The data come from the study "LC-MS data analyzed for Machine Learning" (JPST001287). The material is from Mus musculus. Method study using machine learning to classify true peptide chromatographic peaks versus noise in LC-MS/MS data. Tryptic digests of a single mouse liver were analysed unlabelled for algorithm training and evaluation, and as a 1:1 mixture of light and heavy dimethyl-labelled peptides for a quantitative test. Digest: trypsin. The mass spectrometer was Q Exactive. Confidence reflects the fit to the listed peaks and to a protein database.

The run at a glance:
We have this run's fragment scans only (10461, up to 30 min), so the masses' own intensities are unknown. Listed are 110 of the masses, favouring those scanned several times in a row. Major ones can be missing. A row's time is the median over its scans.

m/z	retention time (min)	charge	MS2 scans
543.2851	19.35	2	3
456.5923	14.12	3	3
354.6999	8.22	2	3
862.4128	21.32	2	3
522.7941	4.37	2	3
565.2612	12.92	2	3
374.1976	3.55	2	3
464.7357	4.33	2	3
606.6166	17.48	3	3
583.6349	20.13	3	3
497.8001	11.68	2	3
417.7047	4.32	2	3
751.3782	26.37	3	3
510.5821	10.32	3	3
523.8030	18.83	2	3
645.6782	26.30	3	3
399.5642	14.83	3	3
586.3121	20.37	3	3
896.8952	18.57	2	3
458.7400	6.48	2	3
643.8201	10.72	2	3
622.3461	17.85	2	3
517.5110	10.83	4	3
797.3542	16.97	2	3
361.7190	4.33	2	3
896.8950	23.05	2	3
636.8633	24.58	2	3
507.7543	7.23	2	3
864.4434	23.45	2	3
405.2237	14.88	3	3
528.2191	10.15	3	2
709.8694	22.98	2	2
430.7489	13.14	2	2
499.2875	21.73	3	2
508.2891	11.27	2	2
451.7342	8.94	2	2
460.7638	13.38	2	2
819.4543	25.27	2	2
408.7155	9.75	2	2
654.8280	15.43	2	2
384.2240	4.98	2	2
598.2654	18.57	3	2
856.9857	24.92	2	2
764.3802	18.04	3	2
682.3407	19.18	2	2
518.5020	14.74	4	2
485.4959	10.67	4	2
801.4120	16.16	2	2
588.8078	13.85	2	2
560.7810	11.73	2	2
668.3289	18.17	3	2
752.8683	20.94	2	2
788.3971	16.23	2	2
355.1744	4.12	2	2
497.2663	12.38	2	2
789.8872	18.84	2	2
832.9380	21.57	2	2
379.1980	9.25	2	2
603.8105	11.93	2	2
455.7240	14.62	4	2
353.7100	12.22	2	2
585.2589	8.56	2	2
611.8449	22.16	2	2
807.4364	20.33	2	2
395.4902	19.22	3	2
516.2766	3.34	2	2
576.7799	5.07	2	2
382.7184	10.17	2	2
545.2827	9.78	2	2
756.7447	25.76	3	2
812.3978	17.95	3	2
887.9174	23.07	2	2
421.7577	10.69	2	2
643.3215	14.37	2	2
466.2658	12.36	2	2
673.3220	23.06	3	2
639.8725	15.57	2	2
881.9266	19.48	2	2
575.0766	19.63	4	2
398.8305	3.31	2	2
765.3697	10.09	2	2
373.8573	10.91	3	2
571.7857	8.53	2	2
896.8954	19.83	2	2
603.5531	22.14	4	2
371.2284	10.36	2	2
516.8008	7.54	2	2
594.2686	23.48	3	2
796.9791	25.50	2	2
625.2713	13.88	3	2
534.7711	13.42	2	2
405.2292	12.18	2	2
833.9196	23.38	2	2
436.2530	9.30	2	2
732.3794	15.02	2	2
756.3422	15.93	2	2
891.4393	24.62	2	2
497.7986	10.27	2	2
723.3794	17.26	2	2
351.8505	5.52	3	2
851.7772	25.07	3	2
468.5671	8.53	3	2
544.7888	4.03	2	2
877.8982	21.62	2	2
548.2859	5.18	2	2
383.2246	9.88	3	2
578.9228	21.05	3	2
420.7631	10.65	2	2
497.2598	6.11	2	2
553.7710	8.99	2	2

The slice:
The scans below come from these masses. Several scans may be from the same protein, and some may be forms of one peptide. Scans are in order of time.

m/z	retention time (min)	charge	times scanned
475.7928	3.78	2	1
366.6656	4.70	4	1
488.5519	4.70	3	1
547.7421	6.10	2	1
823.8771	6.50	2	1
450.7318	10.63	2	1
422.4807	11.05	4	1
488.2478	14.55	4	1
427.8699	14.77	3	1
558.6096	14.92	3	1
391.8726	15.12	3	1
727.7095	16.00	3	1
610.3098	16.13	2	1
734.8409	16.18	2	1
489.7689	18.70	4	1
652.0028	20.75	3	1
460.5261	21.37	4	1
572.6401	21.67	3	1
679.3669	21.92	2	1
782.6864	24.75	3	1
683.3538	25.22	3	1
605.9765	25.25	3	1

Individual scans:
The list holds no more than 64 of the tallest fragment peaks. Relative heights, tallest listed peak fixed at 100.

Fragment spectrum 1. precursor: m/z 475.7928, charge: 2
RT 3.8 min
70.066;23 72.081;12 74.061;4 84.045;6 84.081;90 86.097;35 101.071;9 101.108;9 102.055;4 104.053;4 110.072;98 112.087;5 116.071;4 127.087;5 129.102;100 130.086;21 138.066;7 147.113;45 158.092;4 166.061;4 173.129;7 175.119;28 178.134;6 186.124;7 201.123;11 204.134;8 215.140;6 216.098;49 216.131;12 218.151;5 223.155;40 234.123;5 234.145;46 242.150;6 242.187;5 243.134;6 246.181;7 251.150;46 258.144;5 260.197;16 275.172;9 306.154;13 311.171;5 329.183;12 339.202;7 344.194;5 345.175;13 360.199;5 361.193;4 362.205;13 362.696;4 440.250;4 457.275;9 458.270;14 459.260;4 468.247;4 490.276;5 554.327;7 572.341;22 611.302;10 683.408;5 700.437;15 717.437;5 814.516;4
Top hit: HLKPLQSK [0.99]
Identified fragments:
147.11 y1
234.15 y2
362.21 y3
572.34 y5
700.44 y6
251.15 b2
717.44 b6
129.10 y1-H2O
130.09 y1-NH3
216.13 y2-H2O
344.19 y3-H2O
345.18 y3-NH3
457.28 y4-H2O
554.33 y5-H2O
683.41 y6-NH3
223.16 a2
216.10 QS internal
242.15 LQ internal
242.19 LK internal
311.17 LQS-H2O internal
329.18 LQS internal
339.20 PLQ internal
70.07 imm P
84.05 imm Q-NH3
84.08 imm K-NH3
86.10 imm L/I
101.07 imm Q
101.11 imm K
110.07 imm H

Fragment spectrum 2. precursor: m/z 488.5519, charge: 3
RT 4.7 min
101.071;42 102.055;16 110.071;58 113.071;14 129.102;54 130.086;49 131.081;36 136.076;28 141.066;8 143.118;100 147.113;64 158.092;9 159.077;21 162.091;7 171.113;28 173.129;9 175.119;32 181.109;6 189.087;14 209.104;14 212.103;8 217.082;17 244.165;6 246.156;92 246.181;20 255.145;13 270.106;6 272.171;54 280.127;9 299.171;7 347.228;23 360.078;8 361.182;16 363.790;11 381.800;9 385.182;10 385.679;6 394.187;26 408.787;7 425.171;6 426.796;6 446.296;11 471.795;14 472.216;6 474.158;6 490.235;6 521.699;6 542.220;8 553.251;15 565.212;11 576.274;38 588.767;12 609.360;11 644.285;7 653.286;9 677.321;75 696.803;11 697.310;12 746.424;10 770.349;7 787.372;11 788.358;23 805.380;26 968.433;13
Top hit: ASEAHC(cys)HYVTVK [0.90]
Identified fragments:
147.11 y1
246.18 y2
347.23 y3
446.30 y4
609.36 y5
746.42 y6
968.43 y7
553.25 y8^2+
588.77 y9^2+
653.29 y10^2+
696.80 y11^2+
159.08 b2
129.10 y1-H2O
130.09 y1-NH3
644.29 y10-H2O^2+
141.07 b2-H2O
270.11 b3-H2O
131.08 a2
102.06 imm E
110.07 imm H
136.08 imm Y
697.31 y11^2+ isotope

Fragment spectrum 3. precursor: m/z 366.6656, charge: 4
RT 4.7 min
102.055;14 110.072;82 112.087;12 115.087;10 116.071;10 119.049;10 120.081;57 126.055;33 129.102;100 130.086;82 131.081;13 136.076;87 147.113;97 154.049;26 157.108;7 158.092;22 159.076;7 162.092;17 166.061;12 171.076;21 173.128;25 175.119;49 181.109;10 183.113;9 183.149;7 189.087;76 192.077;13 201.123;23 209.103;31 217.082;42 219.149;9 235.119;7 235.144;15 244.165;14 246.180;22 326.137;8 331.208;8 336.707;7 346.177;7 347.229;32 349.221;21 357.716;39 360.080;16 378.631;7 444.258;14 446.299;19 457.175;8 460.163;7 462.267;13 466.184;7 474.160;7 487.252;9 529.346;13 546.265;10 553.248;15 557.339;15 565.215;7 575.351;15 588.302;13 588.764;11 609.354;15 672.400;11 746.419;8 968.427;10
Same neutral mass as scan 2, at another charge and at about the same time. The peaks in common include that scan's y2, y3, y4, y5, y6, y7, y8^2+ and y9^2+.
Top hit: ASEAHC(cys)HYVTVK [0.90]
Identified fragments:
147.11 y1
246.18 y2
347.23 y3
446.30 y4
609.35 y5
746.42 y6
968.43 y7
553.25 y8^2+
588.76 y9^2+
159.08 b2
129.10 y1-H2O
130.09 y1-NH3
131.08 a2
102.06 imm E
110.07 imm H
136.08 imm Y

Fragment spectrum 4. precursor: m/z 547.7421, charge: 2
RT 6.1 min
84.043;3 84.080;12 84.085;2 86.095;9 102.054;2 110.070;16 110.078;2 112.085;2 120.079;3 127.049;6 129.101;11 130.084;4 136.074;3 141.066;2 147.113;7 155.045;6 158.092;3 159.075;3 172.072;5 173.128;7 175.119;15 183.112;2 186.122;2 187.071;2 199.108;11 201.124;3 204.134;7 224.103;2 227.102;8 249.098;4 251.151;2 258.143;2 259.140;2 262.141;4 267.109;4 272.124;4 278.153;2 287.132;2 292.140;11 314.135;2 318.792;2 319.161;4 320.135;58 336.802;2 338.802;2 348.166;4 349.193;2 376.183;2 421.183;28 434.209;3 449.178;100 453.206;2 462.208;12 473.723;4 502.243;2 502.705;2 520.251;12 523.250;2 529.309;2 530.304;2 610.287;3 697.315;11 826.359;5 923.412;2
Top hit: GNPESSFNDK [0.90]
Identified fragments:
147.11 y1
262.14 y2
376.18 y3
523.25 y4
610.29 y5
697.32 y6
826.36 y7
923.41 y8
462.21 y8^2+
172.07 b2
130.08 y1-NH3
453.21 y8-H2O^2+
155.05 b2-NH3
84.04 imm E-H2O
84.08 imm K-NH3
102.05 imm E
120.08 imm F

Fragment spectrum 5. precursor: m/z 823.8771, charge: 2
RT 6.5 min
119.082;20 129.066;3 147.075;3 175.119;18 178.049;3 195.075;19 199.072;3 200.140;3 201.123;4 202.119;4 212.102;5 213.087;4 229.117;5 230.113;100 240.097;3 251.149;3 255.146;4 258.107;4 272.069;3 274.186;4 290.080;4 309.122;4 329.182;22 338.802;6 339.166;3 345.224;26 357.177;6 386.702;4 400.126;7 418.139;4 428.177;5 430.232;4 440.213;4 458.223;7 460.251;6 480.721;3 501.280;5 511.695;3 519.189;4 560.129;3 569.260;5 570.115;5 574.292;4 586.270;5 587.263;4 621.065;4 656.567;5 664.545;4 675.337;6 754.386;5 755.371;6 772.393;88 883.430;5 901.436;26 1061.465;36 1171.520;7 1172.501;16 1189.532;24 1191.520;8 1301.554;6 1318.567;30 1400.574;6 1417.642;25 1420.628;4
Top hit: TQVEQC(cam)EPTNDAVR [0.99]
Identified fragments:
175.12 y1
274.19 y2
345.22 y3
460.25 y4
574.29 y5
675.34 y6
772.39 y7
386.70 y7^2+
901.44 y8
1061.47 y9
1189.53 y10
1318.57 y11
1417.64 y12
230.11 b2
329.18 b3
458.22 b4
754.39 y7-H2O
755.37 y7-NH3
883.43 y8-H2O
1171.52 y10-H2O
1172.50 y10-NH3
212.10 b2-H2O
213.09 b2-NH3
440.21 b4-H2O
569.26 b5-NH3
202.12 a2
430.23 a4
201.12 VE-CO internal
229.12 VE internal
240.10 EQ-H2O internal
258.11 EQ internal
272.07 C(cam)E-H2O internal
290.08 C(cam)E internal
339.17 QVE-H2O internal
357.18 QVE internal
400.13 EQC(cam)-H2O internal
418.14 EQC(cam) internal
428.18 PTND internal

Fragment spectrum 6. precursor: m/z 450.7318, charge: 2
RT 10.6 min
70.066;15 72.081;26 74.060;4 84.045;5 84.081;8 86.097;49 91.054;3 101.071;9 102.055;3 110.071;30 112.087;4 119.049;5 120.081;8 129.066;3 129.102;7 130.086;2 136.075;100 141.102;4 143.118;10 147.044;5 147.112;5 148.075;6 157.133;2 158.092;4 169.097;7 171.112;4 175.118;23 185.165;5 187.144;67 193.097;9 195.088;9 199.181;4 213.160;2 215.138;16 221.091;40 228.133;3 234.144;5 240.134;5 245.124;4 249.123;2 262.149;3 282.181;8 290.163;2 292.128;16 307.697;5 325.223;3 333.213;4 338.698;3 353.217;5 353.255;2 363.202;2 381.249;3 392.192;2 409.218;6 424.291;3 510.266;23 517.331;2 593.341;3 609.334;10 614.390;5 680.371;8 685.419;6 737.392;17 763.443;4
Top hit: YGAVTFSR [0.99]
Identified fragments:
175.12 y1
262.15 y2
409.22 y3
510.27 y4
609.33 y5
680.37 y6
737.39 y7
221.09 b2
292.13 b3
158.09 y1-NH3
245.12 y2-NH3
392.19 y3-NH3
193.10 a2
101.07 GA-CO internal
129.07 GA internal
143.12 AV-CO internal
171.11 AV internal
228.13 GAV internal
249.12 TF internal
72.08 imm V
74.06 imm T
112.09 imm R-NH3
120.08 imm F
136.08 imm Y
Apparently also in the isolation window: TIAPALVSK [z=2] - y1 147.11, b2 215.14, y2 234.14, y3 333.21, y5 517.33, y6 614.39, y7 685.42

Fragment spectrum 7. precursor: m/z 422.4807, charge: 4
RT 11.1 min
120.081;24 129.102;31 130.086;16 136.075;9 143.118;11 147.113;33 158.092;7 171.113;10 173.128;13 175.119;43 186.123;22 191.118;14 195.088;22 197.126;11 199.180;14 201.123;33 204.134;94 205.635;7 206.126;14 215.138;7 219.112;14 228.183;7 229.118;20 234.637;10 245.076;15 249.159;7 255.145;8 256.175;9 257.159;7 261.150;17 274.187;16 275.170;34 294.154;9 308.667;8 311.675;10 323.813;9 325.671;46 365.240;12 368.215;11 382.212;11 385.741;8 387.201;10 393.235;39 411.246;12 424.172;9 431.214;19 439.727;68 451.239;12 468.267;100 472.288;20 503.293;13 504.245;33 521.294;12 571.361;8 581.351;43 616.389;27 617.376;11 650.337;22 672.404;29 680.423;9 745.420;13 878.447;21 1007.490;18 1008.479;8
Top hit: RVHQEIDEVIGHVR [0.99]
Identified fragments:
175.12 y1
274.19 y2
411.25 y3
206.13 y3^2+
468.27 y4
234.64 y4^2+
581.35 y5
680.42 y6
256.18 b2
393.24 b3
521.29 b4
261.15 b4^2+
650.34 b5
325.67 b5^2+
382.21 b6^2+
255.15 b6^3+
878.45 b7
439.73 b7^2+
1007.49 b8
504.25 b8^2+
158.09 y1-NH3
257.16 y2-NH3
451.24 y4-NH3
120.08 b2-NH3^2+
431.21 b7-NH3^2+
228.18 a2
365.24 a3
143.12 IG-CO internal
171.11 IG internal
195.09 GH internal
201.12 ID-CO internal
229.12 ID internal
245.08 DE internal
294.15 GHV internal

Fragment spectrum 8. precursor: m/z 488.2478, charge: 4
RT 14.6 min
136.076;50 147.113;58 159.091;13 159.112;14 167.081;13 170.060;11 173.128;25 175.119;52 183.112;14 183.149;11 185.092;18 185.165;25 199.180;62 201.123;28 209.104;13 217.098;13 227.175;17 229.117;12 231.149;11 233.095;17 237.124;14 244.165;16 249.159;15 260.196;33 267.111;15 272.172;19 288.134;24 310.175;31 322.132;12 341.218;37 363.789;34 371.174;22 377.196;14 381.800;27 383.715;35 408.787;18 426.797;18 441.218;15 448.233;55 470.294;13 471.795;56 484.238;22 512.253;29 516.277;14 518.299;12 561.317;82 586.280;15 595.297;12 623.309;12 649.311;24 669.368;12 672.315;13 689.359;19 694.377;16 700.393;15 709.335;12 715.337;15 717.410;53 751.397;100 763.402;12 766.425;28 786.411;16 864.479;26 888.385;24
Top hit: KFSAVHEFQNLHAMYK [0.90]
Identified fragments:
147.11 y1
310.18 y2
441.22 y3
512.25 y4
649.31 y5
709.34 y11^2+
516.28 b5-NH3
586.28 b10-NH3^2+
136.08 imm Y

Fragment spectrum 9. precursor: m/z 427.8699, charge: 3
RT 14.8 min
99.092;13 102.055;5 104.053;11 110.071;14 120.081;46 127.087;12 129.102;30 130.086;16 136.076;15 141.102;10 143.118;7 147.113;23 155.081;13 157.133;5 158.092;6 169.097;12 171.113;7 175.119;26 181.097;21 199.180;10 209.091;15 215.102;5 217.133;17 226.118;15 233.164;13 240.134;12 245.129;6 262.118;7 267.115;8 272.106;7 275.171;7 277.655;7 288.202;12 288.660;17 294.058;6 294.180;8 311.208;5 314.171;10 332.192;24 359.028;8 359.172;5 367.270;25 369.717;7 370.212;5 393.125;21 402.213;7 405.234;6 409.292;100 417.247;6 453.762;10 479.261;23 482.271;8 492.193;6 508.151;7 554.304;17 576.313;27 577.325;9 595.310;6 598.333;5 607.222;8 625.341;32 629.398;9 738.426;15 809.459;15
Top hit: C(cys)AVVDVPFGGAK [0.85]; else another sequence or form [0.15]
Identified fragments:
147.11 y1
275.17 y3
332.19 y4
479.26 y5
240.13 y5^2+
576.31 y6
288.66 y6^2+
294.06 b2
393.13 b3
492.19 b4
607.22 b5
129.10 y1-H2O
130.09 y1-NH3
262.12 FGG internal
314.17 VVD internal
359.17 PFGG internal
120.08 imm F

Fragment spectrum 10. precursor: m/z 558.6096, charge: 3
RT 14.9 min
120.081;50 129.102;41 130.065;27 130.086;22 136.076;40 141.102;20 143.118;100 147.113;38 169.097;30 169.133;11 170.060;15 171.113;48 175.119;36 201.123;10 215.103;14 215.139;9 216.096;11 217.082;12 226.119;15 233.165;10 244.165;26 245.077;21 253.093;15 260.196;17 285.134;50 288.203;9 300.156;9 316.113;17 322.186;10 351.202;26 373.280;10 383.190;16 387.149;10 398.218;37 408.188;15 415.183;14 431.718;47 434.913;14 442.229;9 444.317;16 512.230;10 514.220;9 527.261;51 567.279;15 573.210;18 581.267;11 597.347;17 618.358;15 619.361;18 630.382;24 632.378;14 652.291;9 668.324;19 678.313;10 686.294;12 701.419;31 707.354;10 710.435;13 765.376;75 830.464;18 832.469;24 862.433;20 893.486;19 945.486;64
Top hit: FHLEPTSPPTTDGFK [0.99]
Identified fragments:
147.11 y1
351.20 y3
567.28 y5
668.32 y6
765.38 y7
383.19 y7^2+
862.43 y8
431.72 y8^2+
285.13 b2
398.22 b3
527.26 b4
129.10 y1-H2O
130.09 y1-NH3
707.35 b6-H2O
300.16 PTT internal
415.18 EPTS internal
120.08 imm F

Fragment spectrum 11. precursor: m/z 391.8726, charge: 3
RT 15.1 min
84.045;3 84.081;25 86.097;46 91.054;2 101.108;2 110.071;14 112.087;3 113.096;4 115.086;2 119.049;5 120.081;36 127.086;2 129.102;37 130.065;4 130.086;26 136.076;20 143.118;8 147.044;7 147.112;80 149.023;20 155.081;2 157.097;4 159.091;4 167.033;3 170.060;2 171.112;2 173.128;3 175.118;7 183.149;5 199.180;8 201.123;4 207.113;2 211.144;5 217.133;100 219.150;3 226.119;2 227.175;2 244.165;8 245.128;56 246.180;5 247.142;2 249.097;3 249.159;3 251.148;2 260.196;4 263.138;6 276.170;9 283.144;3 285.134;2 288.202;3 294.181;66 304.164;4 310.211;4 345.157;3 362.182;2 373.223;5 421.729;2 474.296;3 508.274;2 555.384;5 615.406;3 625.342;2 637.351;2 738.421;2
Top hit: SPFSLNHFPK [0.90]
Identified fragments:
147.11 y1
244.17 y2
421.73 y7^2+
129.10 y1-H2O
130.09 y1-NH3
373.22 y3-H2O
157.10 a2
304.16 a3
84.08 imm K-NH3
86.10 imm L/I
101.11 imm K
110.07 imm H
120.08 imm F

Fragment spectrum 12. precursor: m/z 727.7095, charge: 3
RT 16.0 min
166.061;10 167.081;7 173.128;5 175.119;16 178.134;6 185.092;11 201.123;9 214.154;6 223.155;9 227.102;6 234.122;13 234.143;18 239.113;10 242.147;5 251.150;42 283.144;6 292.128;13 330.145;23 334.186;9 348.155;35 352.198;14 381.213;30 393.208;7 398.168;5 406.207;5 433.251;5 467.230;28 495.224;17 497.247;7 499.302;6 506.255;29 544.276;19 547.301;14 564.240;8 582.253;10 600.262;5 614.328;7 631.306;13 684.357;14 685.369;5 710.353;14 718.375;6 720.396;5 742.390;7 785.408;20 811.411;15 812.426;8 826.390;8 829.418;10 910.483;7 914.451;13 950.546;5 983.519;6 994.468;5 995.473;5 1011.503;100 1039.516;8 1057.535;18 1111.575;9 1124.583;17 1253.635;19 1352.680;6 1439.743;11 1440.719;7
Top hit: LHTVYQSVELPETHQMLR [0.99]
Identified fragments:
175.12 y1
547.30 y4
684.36 y5
785.41 y6
393.21 y6^2+
914.45 y7
1011.50 y8
506.26 y8^2+
1124.58 y9
1253.64 y10
1439.74 y12
251.15 b2
352.20 b3
614.33 b5
742.39 b6
829.42 b7
1057.54 b9
994.47 y8-NH3
497.25 y8-H2O^2+
334.19 b3-H2O
433.25 b4-H2O
811.41 b7-H2O
406.21 b7-H2O^2+
910.48 b8-H2O
1039.52 b9-H2O
223.16 a2
173.13 TV-CO internal
201.12 TV internal
227.10 PE internal
239.11 HT internal
292.13 YQ internal
995.47 y8-NH3 isotope

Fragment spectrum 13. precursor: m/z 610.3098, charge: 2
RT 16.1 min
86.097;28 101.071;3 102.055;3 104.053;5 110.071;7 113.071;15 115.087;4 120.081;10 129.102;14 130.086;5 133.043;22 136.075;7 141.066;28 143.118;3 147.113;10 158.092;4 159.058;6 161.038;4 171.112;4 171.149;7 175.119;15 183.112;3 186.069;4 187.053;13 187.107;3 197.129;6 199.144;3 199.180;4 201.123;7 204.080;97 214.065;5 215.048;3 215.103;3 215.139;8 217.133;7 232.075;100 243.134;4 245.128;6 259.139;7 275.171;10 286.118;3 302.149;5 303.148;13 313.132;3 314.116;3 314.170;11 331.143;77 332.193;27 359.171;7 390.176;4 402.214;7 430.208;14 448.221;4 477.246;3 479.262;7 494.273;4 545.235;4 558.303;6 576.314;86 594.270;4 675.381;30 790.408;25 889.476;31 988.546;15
Relative to scan 9, the neutral mass is about 61.98 Da lighter. Recurring here: that scan's y1, y3, y4, y5 and y6. Moved by the same mass: scan 9's b2 to 232.08, b3 to 331.14, b4 to 430.21, b5 to 545.24.
Top hit: C(cam)AVVDVPFGGAK [0.99]
Identified fragments:
147.11 y1
275.17 y3
332.19 y4
479.26 y5
576.31 y6
675.38 y7
790.41 y8
889.48 y9
988.55 y10
232.08 b2
331.14 b3
430.21 b4
545.24 b5
129.10 y1-H2O
130.09 y1-NH3
201.12 y2-NH3
214.07 b2-H2O
313.13 b3-H2O
133.04 a1
204.08 a2
303.15 a3
402.21 a4
143.12 AV-CO internal
171.11 AV internal
171.15 VV-CO internal
187.11 VD-CO internal
197.13 VP internal
199.14 VV internal
215.10 VD internal
217.13 PF-CO internal
245.13 PF internal
302.15 PFG internal
314.17 VVD internal
359.17 PFGG internal
120.08 imm F

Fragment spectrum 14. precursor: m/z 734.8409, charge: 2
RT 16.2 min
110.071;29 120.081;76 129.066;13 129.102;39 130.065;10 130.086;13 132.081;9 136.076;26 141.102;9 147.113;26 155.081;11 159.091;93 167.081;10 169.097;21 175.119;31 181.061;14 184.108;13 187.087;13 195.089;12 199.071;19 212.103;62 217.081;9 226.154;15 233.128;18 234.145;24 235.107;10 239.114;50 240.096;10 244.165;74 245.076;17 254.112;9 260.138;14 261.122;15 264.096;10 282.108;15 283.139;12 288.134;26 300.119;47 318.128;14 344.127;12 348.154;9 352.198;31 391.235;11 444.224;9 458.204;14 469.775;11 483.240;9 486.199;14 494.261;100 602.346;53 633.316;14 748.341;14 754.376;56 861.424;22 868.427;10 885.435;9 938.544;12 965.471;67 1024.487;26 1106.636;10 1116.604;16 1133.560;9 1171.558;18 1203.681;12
Top hit: ESTWPNPYPYSK [0.99]
Identified fragments:
147.11 y1
234.15 y2
494.26 y4
754.38 y6
868.43 y7
965.47 y8
483.24 y8^2+
217.08 b2
318.13 b3
129.10 y1-H2O
130.09 y1-NH3
199.07 b2-H2O
300.12 b3-H2O
486.20 b4-H2O
348.15 PYS internal
136.08 imm Y
159.09 imm W

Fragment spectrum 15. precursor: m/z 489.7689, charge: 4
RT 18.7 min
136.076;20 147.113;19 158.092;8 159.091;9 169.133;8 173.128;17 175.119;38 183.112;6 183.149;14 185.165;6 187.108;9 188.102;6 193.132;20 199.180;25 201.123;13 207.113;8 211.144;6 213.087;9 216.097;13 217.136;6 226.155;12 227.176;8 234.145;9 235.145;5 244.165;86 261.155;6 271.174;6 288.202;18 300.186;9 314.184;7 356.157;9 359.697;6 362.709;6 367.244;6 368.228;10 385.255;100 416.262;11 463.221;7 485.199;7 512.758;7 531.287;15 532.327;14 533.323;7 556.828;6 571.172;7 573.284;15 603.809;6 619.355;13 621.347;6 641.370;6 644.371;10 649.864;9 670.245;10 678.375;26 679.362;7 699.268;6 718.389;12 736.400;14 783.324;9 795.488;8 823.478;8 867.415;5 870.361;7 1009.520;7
Top hit: IIKPC(cys)NHVLSLSFPIR [0.80]; else another sequence or form [0.20]
Identified fragments:
175.12 y1
288.20 y2
385.26 y3
193.13 y3^2+
532.33 y4
619.36 y5
227.18 b2
463.22 b7^2+
512.76 b8^2+
158.09 y1-NH3
271.17 y2-NH3
367.24 y3-H2O
368.23 y3-NH3
169.13 b3-H2O^2+
603.81 b10-H2O^2+
199.18 a2
571.17 PC(cys)NH internal
670.25 PC(cys)NHV internal
783.32 PC(cys)NHVL internal

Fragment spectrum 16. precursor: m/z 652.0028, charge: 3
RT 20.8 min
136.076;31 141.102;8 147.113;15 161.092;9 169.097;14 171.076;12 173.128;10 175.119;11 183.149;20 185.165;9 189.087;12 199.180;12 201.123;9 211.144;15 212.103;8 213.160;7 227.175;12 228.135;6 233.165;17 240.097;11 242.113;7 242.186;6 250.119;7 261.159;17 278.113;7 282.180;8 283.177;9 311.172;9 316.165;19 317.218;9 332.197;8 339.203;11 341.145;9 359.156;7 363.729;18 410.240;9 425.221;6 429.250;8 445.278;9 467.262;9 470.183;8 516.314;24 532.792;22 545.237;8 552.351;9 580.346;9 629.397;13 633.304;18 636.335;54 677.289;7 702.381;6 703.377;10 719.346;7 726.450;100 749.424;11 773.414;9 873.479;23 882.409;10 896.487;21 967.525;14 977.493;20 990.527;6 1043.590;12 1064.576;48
Top hit: STC(cam)TINYSTSLPLAQGIK [0.90]
Identified fragments:
147.11 y1
317.22 y3
445.28 y4
516.31 y5
629.40 y6
726.45 y7
363.73 y7^2+
189.09 b2
677.29 b6
242.19 y2-H2O
171.08 b2-H2O
545.24 b5-H2O
161.09 a2
282.18 PLA internal
410.24 PLAQ internal
467.26 PLAQG internal
580.35 PLAQGI internal
136.08 imm Y

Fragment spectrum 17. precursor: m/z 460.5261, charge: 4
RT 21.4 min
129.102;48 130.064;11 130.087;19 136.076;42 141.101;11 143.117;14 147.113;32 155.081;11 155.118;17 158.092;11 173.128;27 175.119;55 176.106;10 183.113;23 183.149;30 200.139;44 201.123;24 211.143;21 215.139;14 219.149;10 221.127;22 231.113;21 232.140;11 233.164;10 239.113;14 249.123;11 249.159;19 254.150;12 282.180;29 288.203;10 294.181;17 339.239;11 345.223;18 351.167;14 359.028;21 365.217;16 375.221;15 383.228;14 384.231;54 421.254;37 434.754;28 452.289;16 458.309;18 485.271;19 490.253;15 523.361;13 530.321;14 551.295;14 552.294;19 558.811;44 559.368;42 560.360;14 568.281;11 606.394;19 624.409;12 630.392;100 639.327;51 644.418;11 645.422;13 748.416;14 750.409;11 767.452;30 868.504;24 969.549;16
Top hit: KLPIATVFTTHATLLGR [0.99]
Identified fragments:
175.12 y1
232.14 y2
345.22 y3
458.31 y4
630.39 y6
767.45 y7
384.23 y7^2+
868.50 y8
434.75 y8^2+
969.55 y9
485.27 y9^2+
558.81 y10^2+
339.24 b3
523.36 b5
624.41 b6
158.09 y1-NH3
375.22 y7-H2O^2+
606.39 b6-H2O
282.18 PIA internal
383.23 PIAT internal

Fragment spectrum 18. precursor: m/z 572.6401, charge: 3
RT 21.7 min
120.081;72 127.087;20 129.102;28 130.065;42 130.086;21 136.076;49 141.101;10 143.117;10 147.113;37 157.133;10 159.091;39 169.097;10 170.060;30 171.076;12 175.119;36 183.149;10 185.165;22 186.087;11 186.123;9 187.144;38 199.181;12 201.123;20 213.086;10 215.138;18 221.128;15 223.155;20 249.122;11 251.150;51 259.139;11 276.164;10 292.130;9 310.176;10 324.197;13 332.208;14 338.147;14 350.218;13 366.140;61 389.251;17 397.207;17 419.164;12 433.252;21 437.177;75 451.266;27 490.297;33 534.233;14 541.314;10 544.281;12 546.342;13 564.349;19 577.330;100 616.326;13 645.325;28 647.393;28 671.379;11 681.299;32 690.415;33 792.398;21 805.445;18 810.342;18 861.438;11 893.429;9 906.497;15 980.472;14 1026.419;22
Top hit: HLVTLTASTFTFSYK [0.99]
Identified fragments:
147.11 y1
310.18 y2
397.21 y3
544.28 y4
645.33 y5
792.40 y6
980.47 y8
251.15 b2
350.22 b3
451.27 b4
564.35 b5
129.10 y1-H2O
130.09 y1-NH3
332.21 b3-H2O
433.25 b4-H2O
546.34 b5-H2O
647.39 b6-H2O
324.20 b6-H2O^2+
906.50 b9-H2O
223.16 a2
120.08 imm F
136.08 imm Y

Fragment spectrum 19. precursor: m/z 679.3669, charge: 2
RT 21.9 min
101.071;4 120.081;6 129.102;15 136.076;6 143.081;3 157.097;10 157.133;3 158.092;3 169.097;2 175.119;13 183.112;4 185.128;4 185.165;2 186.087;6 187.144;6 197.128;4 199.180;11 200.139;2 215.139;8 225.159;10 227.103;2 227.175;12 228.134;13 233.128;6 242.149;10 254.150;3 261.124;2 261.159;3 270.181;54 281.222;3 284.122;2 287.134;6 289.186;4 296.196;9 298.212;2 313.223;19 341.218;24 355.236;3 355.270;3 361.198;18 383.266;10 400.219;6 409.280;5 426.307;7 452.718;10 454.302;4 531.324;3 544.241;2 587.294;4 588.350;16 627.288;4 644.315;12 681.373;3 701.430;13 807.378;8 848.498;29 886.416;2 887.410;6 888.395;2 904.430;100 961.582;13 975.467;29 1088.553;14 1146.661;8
Top hit: GVILAPYGPEWR [0.99]
Identified fragments:
175.12 y1
361.20 y2
587.29 y4
644.32 y5
807.38 y6
904.43 y7
452.72 y7^2+
975.47 y8
1088.55 y9
157.10 b2
270.18 b3
383.27 b4
454.30 b5
158.09 y1-NH3
627.29 y5-NH3
886.42 y7-H2O
887.41 y7-NH3
129.10 a2
355.27 a4
426.31 a5
157.13 LA-CO internal
169.10 AP internal
185.13 LA internal
199.18 IL-CO internal
227.10 PE internal
227.18 IL internal
233.13 PY-CO internal
261.12 PY internal
284.12 GPE internal
298.21 ILA internal
544.24 PYGPE internal
136.08 imm Y

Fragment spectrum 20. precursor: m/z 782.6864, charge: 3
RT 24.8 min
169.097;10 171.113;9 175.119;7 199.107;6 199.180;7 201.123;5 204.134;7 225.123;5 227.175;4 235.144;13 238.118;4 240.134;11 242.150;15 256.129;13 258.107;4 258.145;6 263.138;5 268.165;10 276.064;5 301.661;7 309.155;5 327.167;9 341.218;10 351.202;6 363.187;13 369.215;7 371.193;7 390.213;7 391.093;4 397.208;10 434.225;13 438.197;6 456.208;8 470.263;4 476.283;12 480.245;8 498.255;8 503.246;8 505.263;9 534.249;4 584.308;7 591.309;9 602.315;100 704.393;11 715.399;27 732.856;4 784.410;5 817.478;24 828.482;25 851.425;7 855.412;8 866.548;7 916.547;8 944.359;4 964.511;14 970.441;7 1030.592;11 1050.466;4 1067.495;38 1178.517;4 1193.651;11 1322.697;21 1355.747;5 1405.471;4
Top hit: VYEGSILEADC(cam)DILIPAASEK with an iron(III) ion in place of three protons (+52.911 Da) (unlocalised) [0.40]; else another sequence or form [0.60]
Identified fragments:
363.19 y3
434.23 y4
505.26 y5
602.32 y6
301.66 y6^2+
715.40 y7
828.48 y8
263.14 b2
944.36 b8
1405.47 b12
258.15 y2-H2O
584.31 y6-H2O
235.14 a2
240.13 PAA internal
327.17 PAAS internal
391.09 DC(cam)D internal
456.21 PAASE internal

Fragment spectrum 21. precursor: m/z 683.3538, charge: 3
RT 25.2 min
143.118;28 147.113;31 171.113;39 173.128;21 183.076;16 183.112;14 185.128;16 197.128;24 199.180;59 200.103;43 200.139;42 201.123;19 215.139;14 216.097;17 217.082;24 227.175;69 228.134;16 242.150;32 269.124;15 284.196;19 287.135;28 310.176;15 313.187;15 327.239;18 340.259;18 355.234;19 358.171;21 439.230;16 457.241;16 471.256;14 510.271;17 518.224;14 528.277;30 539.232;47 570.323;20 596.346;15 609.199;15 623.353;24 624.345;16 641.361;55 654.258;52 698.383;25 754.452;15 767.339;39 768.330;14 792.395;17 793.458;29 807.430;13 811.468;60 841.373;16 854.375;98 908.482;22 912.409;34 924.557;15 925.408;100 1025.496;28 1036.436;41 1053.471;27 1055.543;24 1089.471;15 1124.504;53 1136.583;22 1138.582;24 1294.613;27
Top hit: IGIASQALGIAQASLDC(cys)AVK [0.85]; else another sequence or form [0.15]
Identified fragments:
147.11 y1
539.23 y4
654.26 y5
767.34 y6
854.38 y7
925.41 y8
1053.47 y9
1124.50 y10
1294.61 y12
171.11 b2
284.20 b3
355.23 b4
570.32 b6
641.36 b7
754.45 b8
811.47 b9
924.56 b10
1036.44 y9-NH3
623.35 b7-H2O
793.46 b9-H2O
143.12 a2
327.24 a4
173.13 SL-CO internal
183.11 SL-H2O internal
185.13 IA internal
200.10 QA internal
201.12 SL internal
216.10 SQ internal
242.15 GIA internal
269.12 ASQ-H2O internal
287.14 ASQ internal
313.19 QAL internal
358.17 ASQA internal

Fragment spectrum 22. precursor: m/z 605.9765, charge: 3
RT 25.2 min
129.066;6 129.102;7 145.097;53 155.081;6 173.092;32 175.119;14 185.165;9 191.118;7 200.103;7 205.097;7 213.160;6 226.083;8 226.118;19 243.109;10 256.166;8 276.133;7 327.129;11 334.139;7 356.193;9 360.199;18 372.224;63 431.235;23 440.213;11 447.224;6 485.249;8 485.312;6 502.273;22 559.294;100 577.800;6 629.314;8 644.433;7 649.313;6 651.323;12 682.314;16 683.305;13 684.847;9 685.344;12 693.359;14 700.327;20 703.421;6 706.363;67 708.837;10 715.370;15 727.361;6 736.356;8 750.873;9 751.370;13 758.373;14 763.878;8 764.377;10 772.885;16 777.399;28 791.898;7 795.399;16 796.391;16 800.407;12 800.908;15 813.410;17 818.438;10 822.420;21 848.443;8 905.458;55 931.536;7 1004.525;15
Top hit: no reliable match

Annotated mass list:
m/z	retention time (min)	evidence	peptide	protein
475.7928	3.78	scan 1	HLKPLQSK	Acox1
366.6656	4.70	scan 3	ASEAHC(cys)HYVTVK	Acox1
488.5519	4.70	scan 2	ASEAHC(cys)HYVTVK	Acox1
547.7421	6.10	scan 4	GNPESSFNDK	Cyp2d26
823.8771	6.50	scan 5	TQVEQC(cam)EPTNDAVR	Gys2
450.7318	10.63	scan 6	YGAVTFSR	Mug1 (or a close relative)
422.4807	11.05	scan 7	RVHQEIDEVIGHVR	Cyp2d26
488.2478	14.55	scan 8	KFSAVHEFQNLHAMYK	Gys2
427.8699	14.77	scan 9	C(cys)AVVDVPFGGAK	Glud1
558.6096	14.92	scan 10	FHLEPTSPPTTDGFK	Gys2
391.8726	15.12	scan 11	SPFSLNHFPK	Gys2
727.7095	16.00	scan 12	LHTVYQSVELPETHQMLR	Acads
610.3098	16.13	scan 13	C(cam)AVVDVPFGGAK	Glud1
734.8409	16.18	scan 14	ESTWPNPYPYSK	Hsd3b5
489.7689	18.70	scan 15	IIKPC(cys)NHVLSLSFPIR (uncertain)	Glud1, if the peptide is right
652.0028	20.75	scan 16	STC(cam)TINYSTSLPLAQGIK	Aldh7a1
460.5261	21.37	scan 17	KLPIATVFTTHATLLGR	Gys2
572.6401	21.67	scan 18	HLVTLTASTFTFSYK	Hsd3b3
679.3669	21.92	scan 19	GVILAPYGPEWR	Cyp2d26
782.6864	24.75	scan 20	VYEGSILEADC(cam)DILIPAASEK, carrying an iron(III) ion in place of three protons (+52.911 Da) at an undetermined site (only a guess)	Glud1, if the peptide is right
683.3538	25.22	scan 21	IGIASQALGIAQASLDC(cys)AVK	Acads
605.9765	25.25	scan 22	unassigned	-

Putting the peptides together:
- Scans 1, 2 and 3: 2 peptides of Peroxisomal acyl-coenzyme A oxidase 1 (Acox1, Q9R0H0). These scans cover residues 526-537 and 653-660 of its 661 residues.
- Scans 4, 7 and 19: 3 peptides of Cytochrome P450 2D26 (Cyp2d26, Q8CIM7). These scans cover residues 121-132, 287-296 and 333-346 of its 500 residues.
- Scans 5, 8, 10, 11 and 17: 5 peptides of Glycogen [starch] synthase, liver (Gys2, Q8VCB3). These scans cover residues 76-89, 195-211, 286-301, 621-635 and 684-693 of its 704 residues.
- Scans 12 and 21: 2 peptides of Short-chain specific acyl-CoA dehydrogenase, mitochondrial (Acads, Q07417). These scans cover residues 25-42 and 273-292 of its 412 residues.